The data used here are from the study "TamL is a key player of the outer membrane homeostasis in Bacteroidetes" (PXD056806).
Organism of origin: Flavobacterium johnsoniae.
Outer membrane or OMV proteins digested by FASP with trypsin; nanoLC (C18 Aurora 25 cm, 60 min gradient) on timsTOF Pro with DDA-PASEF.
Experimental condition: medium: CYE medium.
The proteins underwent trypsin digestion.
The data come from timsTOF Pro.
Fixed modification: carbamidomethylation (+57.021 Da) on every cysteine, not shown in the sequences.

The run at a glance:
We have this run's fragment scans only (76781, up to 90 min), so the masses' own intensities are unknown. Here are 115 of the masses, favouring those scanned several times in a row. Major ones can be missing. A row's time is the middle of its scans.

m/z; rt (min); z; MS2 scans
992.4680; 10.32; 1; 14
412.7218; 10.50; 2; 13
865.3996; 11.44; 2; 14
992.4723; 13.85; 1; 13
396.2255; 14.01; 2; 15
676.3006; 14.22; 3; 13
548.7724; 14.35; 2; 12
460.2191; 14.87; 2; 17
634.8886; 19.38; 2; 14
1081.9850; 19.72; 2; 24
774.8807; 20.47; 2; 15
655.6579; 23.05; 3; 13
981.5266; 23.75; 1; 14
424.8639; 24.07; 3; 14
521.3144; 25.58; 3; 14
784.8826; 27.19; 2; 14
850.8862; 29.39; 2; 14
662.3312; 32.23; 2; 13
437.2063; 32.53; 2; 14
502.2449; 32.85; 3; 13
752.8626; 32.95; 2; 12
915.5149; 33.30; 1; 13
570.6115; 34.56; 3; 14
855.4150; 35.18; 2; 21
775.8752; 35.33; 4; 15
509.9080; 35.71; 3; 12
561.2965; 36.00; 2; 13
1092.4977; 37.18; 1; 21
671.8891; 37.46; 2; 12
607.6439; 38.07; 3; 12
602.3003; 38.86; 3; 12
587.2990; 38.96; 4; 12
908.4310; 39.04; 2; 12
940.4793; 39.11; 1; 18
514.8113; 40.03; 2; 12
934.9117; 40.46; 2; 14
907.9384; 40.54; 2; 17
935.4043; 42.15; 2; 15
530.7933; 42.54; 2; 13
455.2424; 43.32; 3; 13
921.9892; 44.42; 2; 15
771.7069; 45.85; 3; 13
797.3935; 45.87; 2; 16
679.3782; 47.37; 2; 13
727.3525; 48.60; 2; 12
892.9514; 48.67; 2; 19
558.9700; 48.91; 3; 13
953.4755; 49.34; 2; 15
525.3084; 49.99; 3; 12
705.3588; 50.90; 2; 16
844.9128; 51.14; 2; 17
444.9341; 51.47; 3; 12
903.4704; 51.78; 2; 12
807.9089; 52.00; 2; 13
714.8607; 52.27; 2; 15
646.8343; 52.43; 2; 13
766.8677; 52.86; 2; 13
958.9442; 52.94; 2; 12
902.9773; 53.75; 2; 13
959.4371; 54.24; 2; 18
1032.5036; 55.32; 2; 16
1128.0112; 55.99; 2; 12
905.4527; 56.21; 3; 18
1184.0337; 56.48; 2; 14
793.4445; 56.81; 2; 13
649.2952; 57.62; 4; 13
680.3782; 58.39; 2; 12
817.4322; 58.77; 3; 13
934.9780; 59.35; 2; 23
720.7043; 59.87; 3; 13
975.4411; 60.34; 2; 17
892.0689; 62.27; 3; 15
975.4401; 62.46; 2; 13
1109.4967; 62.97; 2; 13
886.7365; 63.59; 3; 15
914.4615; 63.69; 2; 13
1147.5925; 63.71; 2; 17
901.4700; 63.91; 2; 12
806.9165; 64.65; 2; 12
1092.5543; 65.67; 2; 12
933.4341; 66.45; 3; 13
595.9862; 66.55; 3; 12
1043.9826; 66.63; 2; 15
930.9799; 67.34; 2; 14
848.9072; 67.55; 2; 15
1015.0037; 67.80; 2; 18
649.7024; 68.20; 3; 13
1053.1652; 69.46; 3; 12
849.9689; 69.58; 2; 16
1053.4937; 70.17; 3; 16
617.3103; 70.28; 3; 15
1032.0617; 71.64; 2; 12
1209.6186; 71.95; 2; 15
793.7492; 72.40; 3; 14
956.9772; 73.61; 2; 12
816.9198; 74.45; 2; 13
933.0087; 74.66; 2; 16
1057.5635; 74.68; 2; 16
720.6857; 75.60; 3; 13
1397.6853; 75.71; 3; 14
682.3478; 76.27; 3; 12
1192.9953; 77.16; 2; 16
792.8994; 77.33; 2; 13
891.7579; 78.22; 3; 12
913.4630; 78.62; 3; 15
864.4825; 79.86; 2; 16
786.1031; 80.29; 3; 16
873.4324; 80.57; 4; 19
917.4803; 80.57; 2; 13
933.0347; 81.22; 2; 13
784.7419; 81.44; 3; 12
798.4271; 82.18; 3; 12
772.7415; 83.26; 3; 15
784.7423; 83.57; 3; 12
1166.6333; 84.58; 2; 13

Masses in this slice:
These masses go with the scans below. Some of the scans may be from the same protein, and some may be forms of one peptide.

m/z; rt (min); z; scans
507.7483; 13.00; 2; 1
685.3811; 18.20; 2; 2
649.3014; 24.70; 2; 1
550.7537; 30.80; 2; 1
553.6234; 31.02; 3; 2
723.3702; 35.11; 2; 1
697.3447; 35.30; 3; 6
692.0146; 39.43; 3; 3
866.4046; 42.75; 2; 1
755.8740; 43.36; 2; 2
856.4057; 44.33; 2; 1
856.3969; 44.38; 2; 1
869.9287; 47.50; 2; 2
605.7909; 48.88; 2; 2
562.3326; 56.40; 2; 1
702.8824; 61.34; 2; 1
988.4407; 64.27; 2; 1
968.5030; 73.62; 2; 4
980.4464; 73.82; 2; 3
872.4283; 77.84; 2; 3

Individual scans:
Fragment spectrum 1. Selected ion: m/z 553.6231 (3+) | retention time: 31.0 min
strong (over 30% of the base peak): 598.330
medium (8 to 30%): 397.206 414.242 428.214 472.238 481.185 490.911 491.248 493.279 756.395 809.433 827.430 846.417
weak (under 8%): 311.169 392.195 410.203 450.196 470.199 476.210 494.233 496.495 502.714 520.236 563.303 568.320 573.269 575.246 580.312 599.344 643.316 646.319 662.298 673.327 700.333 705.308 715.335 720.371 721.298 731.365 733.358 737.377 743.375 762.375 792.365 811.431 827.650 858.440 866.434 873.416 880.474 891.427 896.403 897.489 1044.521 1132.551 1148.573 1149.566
Assignments:
  311.169 APAA internal
  414.242 y4
  428.214 PAATS internal
  493.279 b6-H2O
  580.312 b7-H2O
  598.330 b7
  743.375 b8-H2O
  756.395 y8
  809.433 y9-H2O
  827.430 y9
  880.474 y10-H2O
  1044.521 y11-NH3
  1148.573 y12
Suggested sequence: VAPAATSYAAGTPSPAAR
Chance of being right: 90%
Not ruled out: none
Source protein: Dihydrolipoyllysine-residue succinyltransferase component of 2-oxoglutarate dehydrogenase complex (Fjoh_1255, A5FKI1)

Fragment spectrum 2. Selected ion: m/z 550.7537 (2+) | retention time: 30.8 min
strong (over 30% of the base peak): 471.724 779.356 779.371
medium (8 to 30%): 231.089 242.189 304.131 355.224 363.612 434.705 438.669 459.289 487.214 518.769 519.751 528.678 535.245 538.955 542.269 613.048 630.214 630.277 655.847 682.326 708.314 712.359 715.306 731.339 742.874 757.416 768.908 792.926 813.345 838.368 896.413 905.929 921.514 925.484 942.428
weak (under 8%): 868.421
Assignments:
  304.131 b3-H2O
  471.724 y8^2
  535.245 y5
  682.326 y6
  779.371 y7
  942.428 y8
Suggested sequence: GTYPFDGSTR
Chance of being right: 90%
Not ruled out: none
Source protein: TonB-dependent transporter Oar-like beta-barrel domain-containing protein (Fjoh_3920, A5FCY5)

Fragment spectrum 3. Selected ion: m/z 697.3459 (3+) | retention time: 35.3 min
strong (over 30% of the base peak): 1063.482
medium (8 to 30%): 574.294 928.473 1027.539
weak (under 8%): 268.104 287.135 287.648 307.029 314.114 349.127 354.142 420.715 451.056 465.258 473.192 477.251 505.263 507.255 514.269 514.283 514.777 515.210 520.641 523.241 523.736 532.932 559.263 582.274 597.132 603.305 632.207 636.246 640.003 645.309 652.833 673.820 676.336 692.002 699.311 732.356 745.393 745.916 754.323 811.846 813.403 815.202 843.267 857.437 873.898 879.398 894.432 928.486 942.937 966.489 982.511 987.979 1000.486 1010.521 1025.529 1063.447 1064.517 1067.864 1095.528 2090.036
Assignments:
  287.648 y6^2
  505.263 b10-H2O^2
  514.269 b10^2
  523.241 y11-H2O^2
  523.736 y11-NH3^2
  574.294 y6
  732.356 y8
  857.437 b8
  879.398 y9
  928.473 b9
  1010.521 b10-NH3
  1027.539 b10
  1063.482 y11
Suggested sequence: ITKDDAVNAVPSM[Oxidation]GTPTGGSR
Chance of being right: 90%
Not ruled out: none
Source protein: Dihydrolipoyllysine-residue succinyltransferase component of 2-oxoglutarate dehydrogenase complex (Fjoh_1255, A5FKI1)

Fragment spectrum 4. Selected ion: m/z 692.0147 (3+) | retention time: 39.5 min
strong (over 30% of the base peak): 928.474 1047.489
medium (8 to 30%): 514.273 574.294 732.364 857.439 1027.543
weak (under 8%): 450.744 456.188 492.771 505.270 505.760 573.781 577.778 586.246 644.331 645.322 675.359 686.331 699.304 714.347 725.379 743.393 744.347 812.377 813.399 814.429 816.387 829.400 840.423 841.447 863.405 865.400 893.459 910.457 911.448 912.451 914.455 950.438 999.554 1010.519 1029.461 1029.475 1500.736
Compared with scan 3, the neutral mass is about 15.99 Da lighter. The peaks in common include scan 3's b8, b9, b10, b10^2, y6 and y8. Moved by the same mass: scan 3's y9 to 863.405, y11 to 1047.489.
Assignments:
  505.270 b10-H2O^2
  505.760 b10-NH3^2
  514.273 b10^2
  573.781 y12^2
  574.294 y6
  644.331 b6
  686.331 precursor-NH3^3
  714.347 y8-H2O
  725.379 b7-H2O
  732.364 y8
  743.393 b7
  857.439 b8
  863.405 y9
  910.457 b9-H2O
  911.448 b9-NH3
  928.474 b9
  950.438 y10
  999.554 a10
  1010.519 b10-NH3
  1027.543 b10
  1029.475 y11-H2O
  1047.489 y11
  1500.736 b15
Suggested sequence: ITKDDAVNAVPSMGTPTGGSR
Chance of being right: 90%
Not ruled out: none
Source protein: Dihydrolipoyllysine-residue succinyltransferase component of 2-oxoglutarate dehydrogenase complex (Fjoh_1255, A5FKI1)

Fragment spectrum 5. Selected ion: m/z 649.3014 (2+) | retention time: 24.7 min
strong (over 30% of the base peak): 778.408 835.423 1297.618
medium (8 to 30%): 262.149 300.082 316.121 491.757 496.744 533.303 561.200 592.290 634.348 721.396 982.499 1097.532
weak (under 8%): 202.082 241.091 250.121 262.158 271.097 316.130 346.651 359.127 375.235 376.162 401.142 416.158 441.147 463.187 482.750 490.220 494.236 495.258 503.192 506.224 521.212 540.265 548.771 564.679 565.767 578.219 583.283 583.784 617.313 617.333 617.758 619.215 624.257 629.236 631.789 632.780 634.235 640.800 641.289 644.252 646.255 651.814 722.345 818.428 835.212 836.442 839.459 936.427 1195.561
Assignments: -
Suggested sequence: no confident match
Some peaks fit a peptide that may have been co-isolated: NSNFGGSTSAISR (2+, m/z 649.31): b2 202.082, y2 262.149, y3 375.235, y5 533.303, y6 634.348, y8 778.408, y9 835.423, y10 982.499

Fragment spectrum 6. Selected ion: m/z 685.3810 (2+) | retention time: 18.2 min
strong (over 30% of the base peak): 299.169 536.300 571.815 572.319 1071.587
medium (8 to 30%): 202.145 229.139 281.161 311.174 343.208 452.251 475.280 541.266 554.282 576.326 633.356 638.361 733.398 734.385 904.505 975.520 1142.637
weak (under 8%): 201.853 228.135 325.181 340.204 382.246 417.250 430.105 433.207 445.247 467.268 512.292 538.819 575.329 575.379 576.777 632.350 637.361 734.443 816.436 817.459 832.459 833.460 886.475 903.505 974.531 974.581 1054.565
Assignments:
  228.135 b2
  281.161 b3-H2O
  299.169 b3
  417.250 y4
  452.251 y10^2
  467.268 b5
  536.300 y12^2
  571.815 y13^2
  572.319 y13^2 M+1
  575.329 y6
  632.350 y7
  637.361 b7
  733.398 y8
  832.459 y9
  886.475 y10-NH3
  903.505 y10
  974.531 y11
  1054.565 y12-NH3
  1071.587 y12
  1142.637 y13
Suggested sequence: NIAPAAVTGTGKGGR
Chance of being right: 99%
Not ruled out: none
Source protein: Dihydrolipoyllysine-residue succinyltransferase component of 2-oxoglutarate dehydrogenase complex (Fjoh_1255, A5FKI1)

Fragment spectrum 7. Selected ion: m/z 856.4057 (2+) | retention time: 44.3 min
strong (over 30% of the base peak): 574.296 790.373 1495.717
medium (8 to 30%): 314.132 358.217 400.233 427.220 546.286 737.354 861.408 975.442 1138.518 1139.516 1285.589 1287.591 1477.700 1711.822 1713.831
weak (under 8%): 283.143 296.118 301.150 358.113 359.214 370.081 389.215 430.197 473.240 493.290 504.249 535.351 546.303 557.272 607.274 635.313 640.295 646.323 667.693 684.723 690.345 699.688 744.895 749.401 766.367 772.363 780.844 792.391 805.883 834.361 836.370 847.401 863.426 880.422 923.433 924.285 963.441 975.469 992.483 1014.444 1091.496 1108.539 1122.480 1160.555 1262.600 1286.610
Assignments:
  301.150 y3-NH3
  314.132 b3
  389.215 y4
  427.220 b4
  473.240 DPIF internal
  504.249 y5
  574.296 b5
  737.354 b6
  772.363 y8-H2O
  790.373 y8
  805.883 y15^2
  834.361 b7-NH3
  847.401 precursor-H2O^2
  861.408 y9
  975.442 y10
  1138.518 y11
  1285.589 y12
  1477.700 y14-H2O
  1495.717 y14
Suggested sequence: TDPIFYNAGQTDANGK
Chance of being right: 99%
Not ruled out: none
Source protein: TonB-dependent transporter Oar-like beta-barrel domain-containing protein (Fjoh_3920, A5FCY5)

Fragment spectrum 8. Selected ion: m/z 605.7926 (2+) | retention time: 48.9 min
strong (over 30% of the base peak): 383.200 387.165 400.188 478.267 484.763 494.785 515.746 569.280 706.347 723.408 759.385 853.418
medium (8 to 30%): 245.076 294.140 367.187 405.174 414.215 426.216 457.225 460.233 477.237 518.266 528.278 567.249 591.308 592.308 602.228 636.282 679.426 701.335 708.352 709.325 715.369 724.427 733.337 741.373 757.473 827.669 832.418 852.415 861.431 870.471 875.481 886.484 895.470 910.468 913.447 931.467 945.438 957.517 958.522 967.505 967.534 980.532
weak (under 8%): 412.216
Assignments:
  245.076 b2
  478.267 y4
  592.308 y5
  706.347 y6
  853.418 y7
Suggested sequence: DEIFNNPYAK
Chance of being right: 99%
Not ruled out: none
Source protein: TonB-dependent transporter Oar-like beta-barrel domain-containing protein (Fjoh_3920, A5FCY5)

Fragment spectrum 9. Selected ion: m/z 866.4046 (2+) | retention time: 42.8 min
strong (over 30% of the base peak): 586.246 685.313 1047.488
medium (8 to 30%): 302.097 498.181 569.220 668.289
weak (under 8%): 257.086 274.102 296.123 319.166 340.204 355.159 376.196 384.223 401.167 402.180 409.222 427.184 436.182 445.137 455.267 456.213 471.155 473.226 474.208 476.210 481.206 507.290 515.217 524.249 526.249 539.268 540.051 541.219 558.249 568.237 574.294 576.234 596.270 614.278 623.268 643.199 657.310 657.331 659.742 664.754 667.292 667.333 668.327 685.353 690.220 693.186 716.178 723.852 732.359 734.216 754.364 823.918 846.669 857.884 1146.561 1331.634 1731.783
Compared with scan 4, this peptide measures about 342.23 Da lighter. Recurring here: scan 4's y6, y8 and y11. Shifted by that mass: scan 4's b6 to 302.097 (b3 here), b7 to 401.167 (b4 here), b8 to 515.217 (b5 here), b9 to 586.246 (b6 here), b10 to 685.313 (b7 here).
Assignments:
  274.102 a3
  302.097 b3
  319.166 y3
  376.196 y4
  384.223 VNAV internal
  401.167 b4
  498.181 b5-NH3
  515.217 b5
  524.249 y11^2
  558.249 a6
  568.237 b6-H2O
  569.220 b6-NH3
  574.294 y6
  586.246 b6
  657.310 y14-H2O^2
  657.331 y7-H2O
  668.289 b7-NH3
  685.313 b7
  732.359 y8
  857.884 precursor-NH3^2
  1047.488 y11
  1146.561 y12
  1331.634 y14
Suggested sequence: DDAVNAVPSMGTPTGGSR
Chance of being right: 99%
Not ruled out: none
Source protein: Dihydrolipoyllysine-residue succinyltransferase component of 2-oxoglutarate dehydrogenase complex (Fjoh_1255, A5FKI1)

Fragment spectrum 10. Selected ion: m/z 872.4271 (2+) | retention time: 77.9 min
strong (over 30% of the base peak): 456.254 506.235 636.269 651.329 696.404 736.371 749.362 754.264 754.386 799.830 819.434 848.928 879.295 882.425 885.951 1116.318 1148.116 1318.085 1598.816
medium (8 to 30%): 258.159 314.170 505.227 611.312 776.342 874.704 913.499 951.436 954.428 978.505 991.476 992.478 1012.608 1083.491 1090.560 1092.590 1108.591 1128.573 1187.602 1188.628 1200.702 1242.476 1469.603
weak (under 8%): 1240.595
Assignments:
  314.170 b3
  505.227 y5
  636.269 y6
  651.329 y12^2
  749.362 y7
  882.425 b8
  991.476 y9
  1090.560 y10
  1108.591 b10
  1187.602 y11
Suggested sequence: EALENPVELLMN[Deamidated]GDAK
Chance of being right: 80%
Not ruled out: none
Source protein: Dihydrolipoyllysine-residue succinyltransferase component of 2-oxoglutarate dehydrogenase complex (Fjoh_1255, A5FKI1), if the peptide is right

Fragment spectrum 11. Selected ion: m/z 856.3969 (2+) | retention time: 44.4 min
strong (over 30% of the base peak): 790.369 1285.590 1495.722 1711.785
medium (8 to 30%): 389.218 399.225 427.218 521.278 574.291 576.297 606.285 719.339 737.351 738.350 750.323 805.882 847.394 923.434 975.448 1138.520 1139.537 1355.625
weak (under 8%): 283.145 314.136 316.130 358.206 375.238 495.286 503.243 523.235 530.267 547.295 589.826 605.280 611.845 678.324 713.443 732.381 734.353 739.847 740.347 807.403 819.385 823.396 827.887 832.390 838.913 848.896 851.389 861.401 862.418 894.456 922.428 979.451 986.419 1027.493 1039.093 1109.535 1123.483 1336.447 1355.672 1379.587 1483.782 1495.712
The same precursor as scan 7 and at about the same time. Recurring here: that scan's y4, y8, y9, y10, y11, y12, y14 and y15^2.
Assignments:
  314.136 b3
  389.218 y4
  399.225 a4
  427.218 b4
  521.278 PIFY internal
  574.291 b5
  605.280 y6
  719.339 b6-H2O
  737.351 b6
  739.847 y14-NH3^2
  740.347 y14-NH3^2 M+1
  790.369 y8
  805.882 y15^2
  823.396 a7
  847.394 precursor-H2O^2
  851.389 b7
  861.401 y9
  922.428 b8
  975.448 y10
  979.451 b9
  1138.520 y11
  1285.590 y12
  1495.722 y14
  1711.785 precursor
Suggested sequence: TDPIFYNAGQTDANGK
Chance of being right: 99%
Not ruled out: none
Source protein: TonB-dependent transporter Oar-like beta-barrel domain-containing protein (Fjoh_3920, A5FCY5)

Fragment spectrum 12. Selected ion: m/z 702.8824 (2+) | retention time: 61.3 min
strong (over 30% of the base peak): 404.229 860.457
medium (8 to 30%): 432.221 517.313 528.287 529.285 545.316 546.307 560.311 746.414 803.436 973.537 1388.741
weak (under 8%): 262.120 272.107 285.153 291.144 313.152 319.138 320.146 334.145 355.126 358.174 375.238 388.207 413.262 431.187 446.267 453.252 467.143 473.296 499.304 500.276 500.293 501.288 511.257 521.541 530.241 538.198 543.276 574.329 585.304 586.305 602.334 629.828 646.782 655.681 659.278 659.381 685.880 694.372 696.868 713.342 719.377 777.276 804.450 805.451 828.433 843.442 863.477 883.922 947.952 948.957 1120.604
Assignments:
  262.120 NF internal
  285.153 b3
  319.138 GNF internal
  358.174 GSVN internal
  375.238 y3
  404.229 a4
  432.221 b4
  446.267 y4
  517.313 a5
  528.287 b5-NH3
  545.316 b5
  560.311 y5
  574.329 a6
  585.304 b6-NH3
  602.334 b6
  659.381 y6
  694.372 precursor-NH3^2
  746.414 y7
  803.436 y8
  828.433 b9-NH3
  843.442 y9-NH3
  860.457 y9
  973.537 y10
  1120.604 y11
Suggested sequence: LGNFLGGSVNAVTR
Chance of being right: 99%
Not ruled out: none
Source protein: TonB-dependent transporter Oar-like beta-barrel domain-containing protein (Fjoh_3920, A5FCY5)

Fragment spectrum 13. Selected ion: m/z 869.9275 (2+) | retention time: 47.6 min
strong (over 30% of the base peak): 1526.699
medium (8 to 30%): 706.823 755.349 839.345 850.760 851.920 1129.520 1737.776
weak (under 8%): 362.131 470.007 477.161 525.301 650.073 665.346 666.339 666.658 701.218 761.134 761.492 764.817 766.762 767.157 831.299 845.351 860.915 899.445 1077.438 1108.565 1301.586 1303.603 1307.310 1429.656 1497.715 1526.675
Assignments:
  525.301 b5
  665.346 y6
  706.823 y13-NH3^2
  755.349 y14-NH3^2
  860.915 precursor-H2O^2
  899.445 y8
  1301.586 y12
  1303.603 b13
  1429.656 y13
  1526.699 y14
Suggested sequence: LVPQSSNNSFAGTNFR
Chance of being right: 90%
Not ruled out: none
Source protein: TonB-dependent transporter Oar-like beta-barrel domain-containing protein (Fjoh_3920, A5FCY5)

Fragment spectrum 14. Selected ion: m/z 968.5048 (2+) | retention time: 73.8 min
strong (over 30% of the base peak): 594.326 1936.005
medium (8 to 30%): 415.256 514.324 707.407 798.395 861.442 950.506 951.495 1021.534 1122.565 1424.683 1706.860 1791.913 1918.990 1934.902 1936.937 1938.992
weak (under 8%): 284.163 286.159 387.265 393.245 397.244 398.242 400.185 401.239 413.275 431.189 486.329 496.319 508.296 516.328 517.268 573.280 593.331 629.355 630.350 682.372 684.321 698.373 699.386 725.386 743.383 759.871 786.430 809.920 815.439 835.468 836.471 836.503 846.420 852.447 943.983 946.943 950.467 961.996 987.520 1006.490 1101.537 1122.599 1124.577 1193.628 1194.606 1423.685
Assignments:
  284.163 b3-H2O
  393.245 y3
  397.244 b4-H2O
  400.185 VDNA internal
  401.239 TSLV internal
  415.256 b4
  486.329 a5
  496.319 b5-H2O
  514.324 b5
  594.326 y5
  629.355 b6
  707.407 y6
  725.386 b7-H2O
  743.383 b7
  835.468 y7
  836.471 y7 M+1
  852.447 y16-H2O^2
  861.442 y16^2
  950.506 y8
  1021.534 y9
  1101.537 b11
  1122.565 y10
  1193.628 y11
  1936.005 precursor
Suggested sequence: LTSLVDNATADQISNFVK
Chance of being right: 99%
Not ruled out: none
Source protein: TonB-dependent transporter Oar-like beta-barrel domain-containing protein (Fjoh_3920, A5FCY5)

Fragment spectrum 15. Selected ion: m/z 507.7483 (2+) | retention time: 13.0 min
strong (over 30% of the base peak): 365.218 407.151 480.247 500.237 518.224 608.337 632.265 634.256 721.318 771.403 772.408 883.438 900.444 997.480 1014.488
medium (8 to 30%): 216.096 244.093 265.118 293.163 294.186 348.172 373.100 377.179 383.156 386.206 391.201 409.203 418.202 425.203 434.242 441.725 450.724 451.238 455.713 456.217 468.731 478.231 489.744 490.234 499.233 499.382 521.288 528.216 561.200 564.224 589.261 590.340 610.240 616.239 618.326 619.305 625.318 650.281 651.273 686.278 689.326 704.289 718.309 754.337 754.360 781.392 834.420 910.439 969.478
Assignments:
  216.096 a2
  244.093 b2
  294.186 y2
  365.218 y3
  386.206 y6^2
  407.151 b3
  441.725 y7-H2O^2
  450.724 y7^2
  478.231 YKDA internal
  480.247 y4
  499.233 precursor-NH3^2
  518.224 b4-NH3
  590.340 y5-H2O
  608.337 y5
  632.265 b5-H2O
  650.281 b5
  704.289 b6-NH3
  721.318 b6
  771.403 y6
  900.444 y7
  1014.488 precursor
Suggested sequence: NEYKDAFK
Chance of being right: 99%
Not ruled out: none
Source protein: Dihydrolipoyllysine-residue succinyltransferase component of 2-oxoglutarate dehydrogenase complex (Fjoh_1255, A5FKI1)

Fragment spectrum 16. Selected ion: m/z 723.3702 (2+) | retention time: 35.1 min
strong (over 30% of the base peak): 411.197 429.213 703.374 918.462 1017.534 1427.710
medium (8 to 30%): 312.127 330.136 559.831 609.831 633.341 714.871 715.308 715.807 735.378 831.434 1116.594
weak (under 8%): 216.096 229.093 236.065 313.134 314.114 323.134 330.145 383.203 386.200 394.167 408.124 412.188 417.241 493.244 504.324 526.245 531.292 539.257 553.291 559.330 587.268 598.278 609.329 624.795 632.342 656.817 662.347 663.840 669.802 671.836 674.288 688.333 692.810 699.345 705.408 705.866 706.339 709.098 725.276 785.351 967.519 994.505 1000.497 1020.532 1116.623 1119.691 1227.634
Assignments:
  229.093 b2
  312.127 b3-H2O
  330.145 b3
  411.197 b4-H2O
  412.188 b4-NH3
  417.241 y3
  429.213 b4
  531.292 y4
  598.278 b6-NH3
  609.329 y11^2
  609.831 y11^2 M+1
  632.342 y5
  703.374 y6
  714.871 precursor-NH3^2
  831.434 y7
  918.462 y8
  1000.497 y9-NH3
  1017.534 y9
  1116.594 y10
Suggested sequence: NNTVVSQATNLER
Chance of being right: 99%
Not ruled out: none
Source protein: TonB-dependent transporter Oar-like beta-barrel domain-containing protein (Fjoh_3920, A5FCY5)

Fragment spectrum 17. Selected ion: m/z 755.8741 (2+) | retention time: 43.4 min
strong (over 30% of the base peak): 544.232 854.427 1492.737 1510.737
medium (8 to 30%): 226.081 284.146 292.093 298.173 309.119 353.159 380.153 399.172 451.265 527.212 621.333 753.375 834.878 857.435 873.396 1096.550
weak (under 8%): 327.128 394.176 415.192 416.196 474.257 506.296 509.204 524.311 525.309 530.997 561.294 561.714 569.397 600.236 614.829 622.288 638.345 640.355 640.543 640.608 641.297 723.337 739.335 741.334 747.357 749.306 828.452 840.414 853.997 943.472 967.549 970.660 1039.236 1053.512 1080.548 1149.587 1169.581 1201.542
Assignments:
  226.081 b2-NH3
  327.128 b3-NH3
  415.192 b4
  506.296 y4-H2O
  524.311 y4
  527.212 b5-NH3
  544.232 b5
  621.333 y5-NH3
  638.345 y5
  741.334 b7-NH3
  747.357 precursor-NH3^2
  753.375 y6
  854.427 y7
  873.396 b8
  1096.550 y9
  1149.587 y10-H2O
  1510.737 precursor
Suggested sequence: QNTAEITDNLTYK
Chance of being right: 99%
Not ruled out: none
Source protein: TonB-dependent transporter Oar-like beta-barrel domain-containing protein (Fjoh_3920, A5FCY5)

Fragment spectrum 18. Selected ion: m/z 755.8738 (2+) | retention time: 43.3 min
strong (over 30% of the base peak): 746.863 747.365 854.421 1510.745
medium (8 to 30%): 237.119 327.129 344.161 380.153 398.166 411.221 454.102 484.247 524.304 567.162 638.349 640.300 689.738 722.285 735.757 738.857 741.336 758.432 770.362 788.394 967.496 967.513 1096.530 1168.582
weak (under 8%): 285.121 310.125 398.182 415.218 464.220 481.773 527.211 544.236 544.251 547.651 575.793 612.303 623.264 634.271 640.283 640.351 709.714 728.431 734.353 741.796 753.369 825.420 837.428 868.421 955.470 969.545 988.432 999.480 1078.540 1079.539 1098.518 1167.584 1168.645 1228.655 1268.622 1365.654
The same precursor as scan 17 and at about the same time. The peaks in common include that scan's b5, y4, y5, y6 and y7.
Assignments:
  327.129 b3-NH3
  344.161 b3
  398.166 b4-NH3
  411.221 y3
  415.218 TAEI internal
  524.304 y4
  527.211 b5-NH3
  544.236 b5
  575.793 y10-NH3^2
  638.349 y5
  640.300 b6-NH3
  741.336 b7-NH3
  746.863 precursor-H2O^2
  747.365 precursor-NH3^2
  753.369 y6
  854.421 y7
  967.513 y8
  1078.540 y9-H2O
  1079.539 y9-NH3
  1167.584 y10
  1268.622 y11
  1365.654 y12-NH3
Suggested sequence: QNTAEITDNLTYK
Chance of being right: 99%
Not ruled out: none
Source protein: TonB-dependent transporter Oar-like beta-barrel domain-containing protein (Fjoh_3920, A5FCY5)

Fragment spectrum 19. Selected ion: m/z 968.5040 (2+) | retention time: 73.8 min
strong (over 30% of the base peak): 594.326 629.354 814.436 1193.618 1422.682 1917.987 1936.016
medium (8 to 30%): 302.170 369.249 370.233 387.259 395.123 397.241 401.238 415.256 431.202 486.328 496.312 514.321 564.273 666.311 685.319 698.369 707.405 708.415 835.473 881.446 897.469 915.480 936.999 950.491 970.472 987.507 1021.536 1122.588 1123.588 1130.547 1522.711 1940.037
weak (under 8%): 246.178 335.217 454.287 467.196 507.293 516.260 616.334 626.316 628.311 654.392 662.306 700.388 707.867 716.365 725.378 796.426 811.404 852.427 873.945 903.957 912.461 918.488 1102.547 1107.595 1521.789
Same precursor as scan 14 and at about the same time. Recurring here: scan 14's b6, y5, y6, y7, y8, y9, y10 and y11.
Assignments:
  246.178 y2
  302.170 b3
  387.259 a4
  397.241 b4-H2O
  401.238 TSLV internal
  415.256 b4
  486.328 a5
  496.312 b5-H2O
  507.293 y4
  514.321 b5
  594.326 y5
  629.354 b6
  707.405 y6
  725.378 b7-H2O
  796.426 b8-H2O
  814.436 b8
  835.473 y7
  852.427 y16-H2O^2
  897.469 b9-H2O
  915.480 b9
  950.491 y8
  1021.536 y9
  1122.588 y10
  1123.588 y10 M+1
  1193.618 y11
  1422.682 y13
  1936.016 precursor
Suggested sequence: LTSLVDNATADQISNFVK
Chance of being right: 99%
Not ruled out: none
Source protein: TonB-dependent transporter Oar-like beta-barrel domain-containing protein (Fjoh_3920, A5FCY5)

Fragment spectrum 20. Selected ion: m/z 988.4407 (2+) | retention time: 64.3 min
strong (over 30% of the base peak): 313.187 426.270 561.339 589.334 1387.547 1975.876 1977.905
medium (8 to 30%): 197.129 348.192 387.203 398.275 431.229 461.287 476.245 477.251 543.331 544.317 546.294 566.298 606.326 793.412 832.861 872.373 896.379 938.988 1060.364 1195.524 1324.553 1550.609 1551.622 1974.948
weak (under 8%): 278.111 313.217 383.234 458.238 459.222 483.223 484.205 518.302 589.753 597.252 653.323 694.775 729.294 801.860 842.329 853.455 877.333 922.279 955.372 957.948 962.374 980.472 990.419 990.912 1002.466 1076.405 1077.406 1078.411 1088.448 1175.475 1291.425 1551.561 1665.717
Assignments:
  313.187 b3
  398.275 a4
  426.270 b4
  561.339 a5
  589.334 b5
  597.252 y5
  896.379 y15^2
  962.374 y8
  1076.405 y9
  1175.475 y10
  1387.547 y12
  1550.609 y13
  1551.622 y13 M+1
  1975.876 precursor
Suggested sequence: ALQLYPDVNSM[Oxidation]MDGDYK
Chance of being right: 50%
Not ruled out: ALQLYPDVNSMM[Oxidation]DGDYK - 45%
Same sequence; the site is what is uncertain.
Source protein: Dihydrolipoyllysine-residue succinyltransferase component of 2-oxoglutarate dehydrogenase complex (Fjoh_1255, A5FKI1)

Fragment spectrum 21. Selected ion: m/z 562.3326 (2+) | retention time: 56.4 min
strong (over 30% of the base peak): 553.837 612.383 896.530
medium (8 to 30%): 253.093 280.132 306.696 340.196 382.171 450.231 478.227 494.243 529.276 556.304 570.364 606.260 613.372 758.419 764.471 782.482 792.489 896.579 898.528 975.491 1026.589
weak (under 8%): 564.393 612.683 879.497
Assignments:
  306.696 y5^2
  382.171 b4-NH3
  612.383 y5
  782.482 y7
  879.497 y8-NH3
  896.530 y8
Suggested sequence: QVNGLPLINR
Chance of being right: 90%
Not ruled out: none
Source protein: TonB-dependent transporter Oar-like beta-barrel domain-containing protein (Fjoh_3920, A5FCY5)

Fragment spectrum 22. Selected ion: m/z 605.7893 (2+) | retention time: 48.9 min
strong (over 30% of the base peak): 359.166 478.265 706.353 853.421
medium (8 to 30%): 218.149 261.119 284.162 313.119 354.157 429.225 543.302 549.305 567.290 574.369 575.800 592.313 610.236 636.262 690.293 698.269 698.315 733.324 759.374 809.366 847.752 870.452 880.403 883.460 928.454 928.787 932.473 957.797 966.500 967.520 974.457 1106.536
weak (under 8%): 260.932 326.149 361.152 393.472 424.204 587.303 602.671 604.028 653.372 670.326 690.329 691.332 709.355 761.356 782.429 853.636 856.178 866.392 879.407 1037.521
The same precursor as scan 8 and at about the same time. Shared peaks include that scan's y4, y5, y6 and y7.
Assignments:
  218.149 y2
  478.265 y4
  592.313 y5
  706.353 y6
  733.324 b6
  853.421 y7
  966.500 y8
Suggested sequence: DEIFNNPYAK
Chance of being right: 99%
Not ruled out: none
Source protein: TonB-dependent transporter Oar-like beta-barrel domain-containing protein (Fjoh_3920, A5FCY5)

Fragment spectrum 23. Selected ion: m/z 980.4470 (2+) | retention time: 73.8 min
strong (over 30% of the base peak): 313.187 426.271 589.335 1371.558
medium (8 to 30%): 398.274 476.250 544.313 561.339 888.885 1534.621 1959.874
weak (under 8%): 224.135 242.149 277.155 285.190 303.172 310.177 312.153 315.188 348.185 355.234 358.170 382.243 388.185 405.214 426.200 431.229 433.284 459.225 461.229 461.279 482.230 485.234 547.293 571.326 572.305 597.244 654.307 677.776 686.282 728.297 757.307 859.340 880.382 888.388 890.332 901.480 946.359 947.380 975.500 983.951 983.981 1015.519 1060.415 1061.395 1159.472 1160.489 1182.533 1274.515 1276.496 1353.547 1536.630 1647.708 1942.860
Assignments:
  242.149 LQ internal
  277.155 LY internal
  285.190 a3
  310.177 y2
  312.153 PDV internal
  313.187 b3
  355.234 LQL internal
  398.274 a4
  405.214 QLY internal
  426.200 PDVN internal
  426.271 b4
  482.230 y4
  561.339 a5
  571.326 b5-H2O
  572.305 b5-NH3
  589.335 b5
  597.244 y5
  677.776 y12-NH3^2
  686.282 y12^2
  728.297 y6
  859.340 y7
  888.388 y15^2
  946.359 y8
  1060.415 y9
  1159.472 y10
  1274.515 y11
  1353.547 y12-H2O
  1371.558 y12
  1534.621 y13
  1647.708 y14
  1959.874 precursor
Suggested sequence: ALQLYPDVNSMMDGDYK
Chance of being right: 99%
Not ruled out: none
Source protein: Dihydrolipoyllysine-residue succinyltransferase component of 2-oxoglutarate dehydrogenase complex (Fjoh_1255, A5FKI1)

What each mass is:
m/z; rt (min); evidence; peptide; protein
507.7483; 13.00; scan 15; NEYKDAFK; Dihydrolipoyllysine-residue succinyltransferase component of 2-oxoglutarate dehydrogenase complex (A5FKI1)
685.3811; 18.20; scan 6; NIAPAAVTGTGKGGR; Dihydrolipoyllysine-residue succinyltransferase component of 2-oxoglutarate dehydrogenase complex (A5FKI1)
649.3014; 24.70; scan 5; unknown; -
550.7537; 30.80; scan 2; GTYPFDGSTR; TonB-dependent transporter Oar-like beta-barrel domain-containing protein (A5FCY5)
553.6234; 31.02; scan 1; VAPAATSYAAGTPSPAAR; Dihydrolipoyllysine-residue succinyltransferase component of 2-oxoglutarate dehydrogenase complex (A5FKI1)
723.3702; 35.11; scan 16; NNTVVSQATNLER; TonB-dependent transporter Oar-like beta-barrel domain-containing protein (A5FCY5)
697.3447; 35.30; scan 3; ITKDDAVNAVPSM[Oxidation]GTPTGGSR; Dihydrolipoyllysine-residue succinyltransferase component of 2-oxoglutarate dehydrogenase complex (A5FKI1)
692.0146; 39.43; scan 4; ITKDDAVNAVPSMGTPTGGSR; Dihydrolipoyllysine-residue succinyltransferase component of 2-oxoglutarate dehydrogenase complex (A5FKI1)
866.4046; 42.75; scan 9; DDAVNAVPSMGTPTGGSR; Dihydrolipoyllysine-residue succinyltransferase component of 2-oxoglutarate dehydrogenase complex (A5FKI1)
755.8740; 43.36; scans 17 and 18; QNTAEITDNLTYK; TonB-dependent transporter Oar-like beta-barrel domain-containing protein (A5FCY5)
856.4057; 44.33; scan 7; TDPIFYNAGQTDANGK; TonB-dependent transporter Oar-like beta-barrel domain-containing protein (A5FCY5)
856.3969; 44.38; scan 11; TDPIFYNAGQTDANGK; TonB-dependent transporter Oar-like beta-barrel domain-containing protein (A5FCY5)
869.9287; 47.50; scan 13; LVPQSSNNSFAGTNFR; TonB-dependent transporter Oar-like beta-barrel domain-containing protein (A5FCY5)
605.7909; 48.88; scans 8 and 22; DEIFNNPYAK; TonB-dependent transporter Oar-like beta-barrel domain-containing protein (A5FCY5)
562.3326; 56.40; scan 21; QVNGLPLINR; TonB-dependent transporter Oar-like beta-barrel domain-containing protein (A5FCY5)
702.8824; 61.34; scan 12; LGNFLGGSVNAVTR; TonB-dependent transporter Oar-like beta-barrel domain-containing protein (A5FCY5)
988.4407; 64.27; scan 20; ALQLYPDVNSM[Oxidation]MDGDYK (site uncertain); Dihydrolipoyllysine-residue succinyltransferase component of 2-oxoglutarate dehydrogenase complex (A5FKI1)
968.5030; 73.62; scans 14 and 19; LTSLVDNATADQISNFVK; TonB-dependent transporter Oar-like beta-barrel domain-containing protein (A5FCY5)
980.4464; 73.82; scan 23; ALQLYPDVNSMMDGDYK; Dihydrolipoyllysine-residue succinyltransferase component of 2-oxoglutarate dehydrogenase complex (A5FKI1)
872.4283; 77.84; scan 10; EALENPVELLMN[Deamidated]GDAK (uncertain); Dihydrolipoyllysine-residue succinyltransferase component of 2-oxoglutarate dehydrogenase complex (A5FKI1), if the peptide is right

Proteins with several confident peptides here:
- Scans 1, 3, 4, 6, 9, 15, 20 and 23: 6 peptides of Dihydrolipoyllysine-residue succinyltransferase component of 2-oxoglutarate dehydrogenase complex (Fjoh_1255, A5FKI1). These scans cover residues 116-133, 140-175, 219-226 and 247-263 of its 415 residues. Scan 10 may belong here too.
- Scans 2, 7, 8, 11, 12, 13, 14, 16, 17, 18, 19, 21 and 22: 9 peptides of TonB-dependent transporter Oar-like beta-barrel domain-containing protein (Fjoh_3920, A5FCY5). These scans cover residues 138-147, 155-170, 229-242, 307-340, 380-392, 476-488 and 535-554 of its 1071 residues.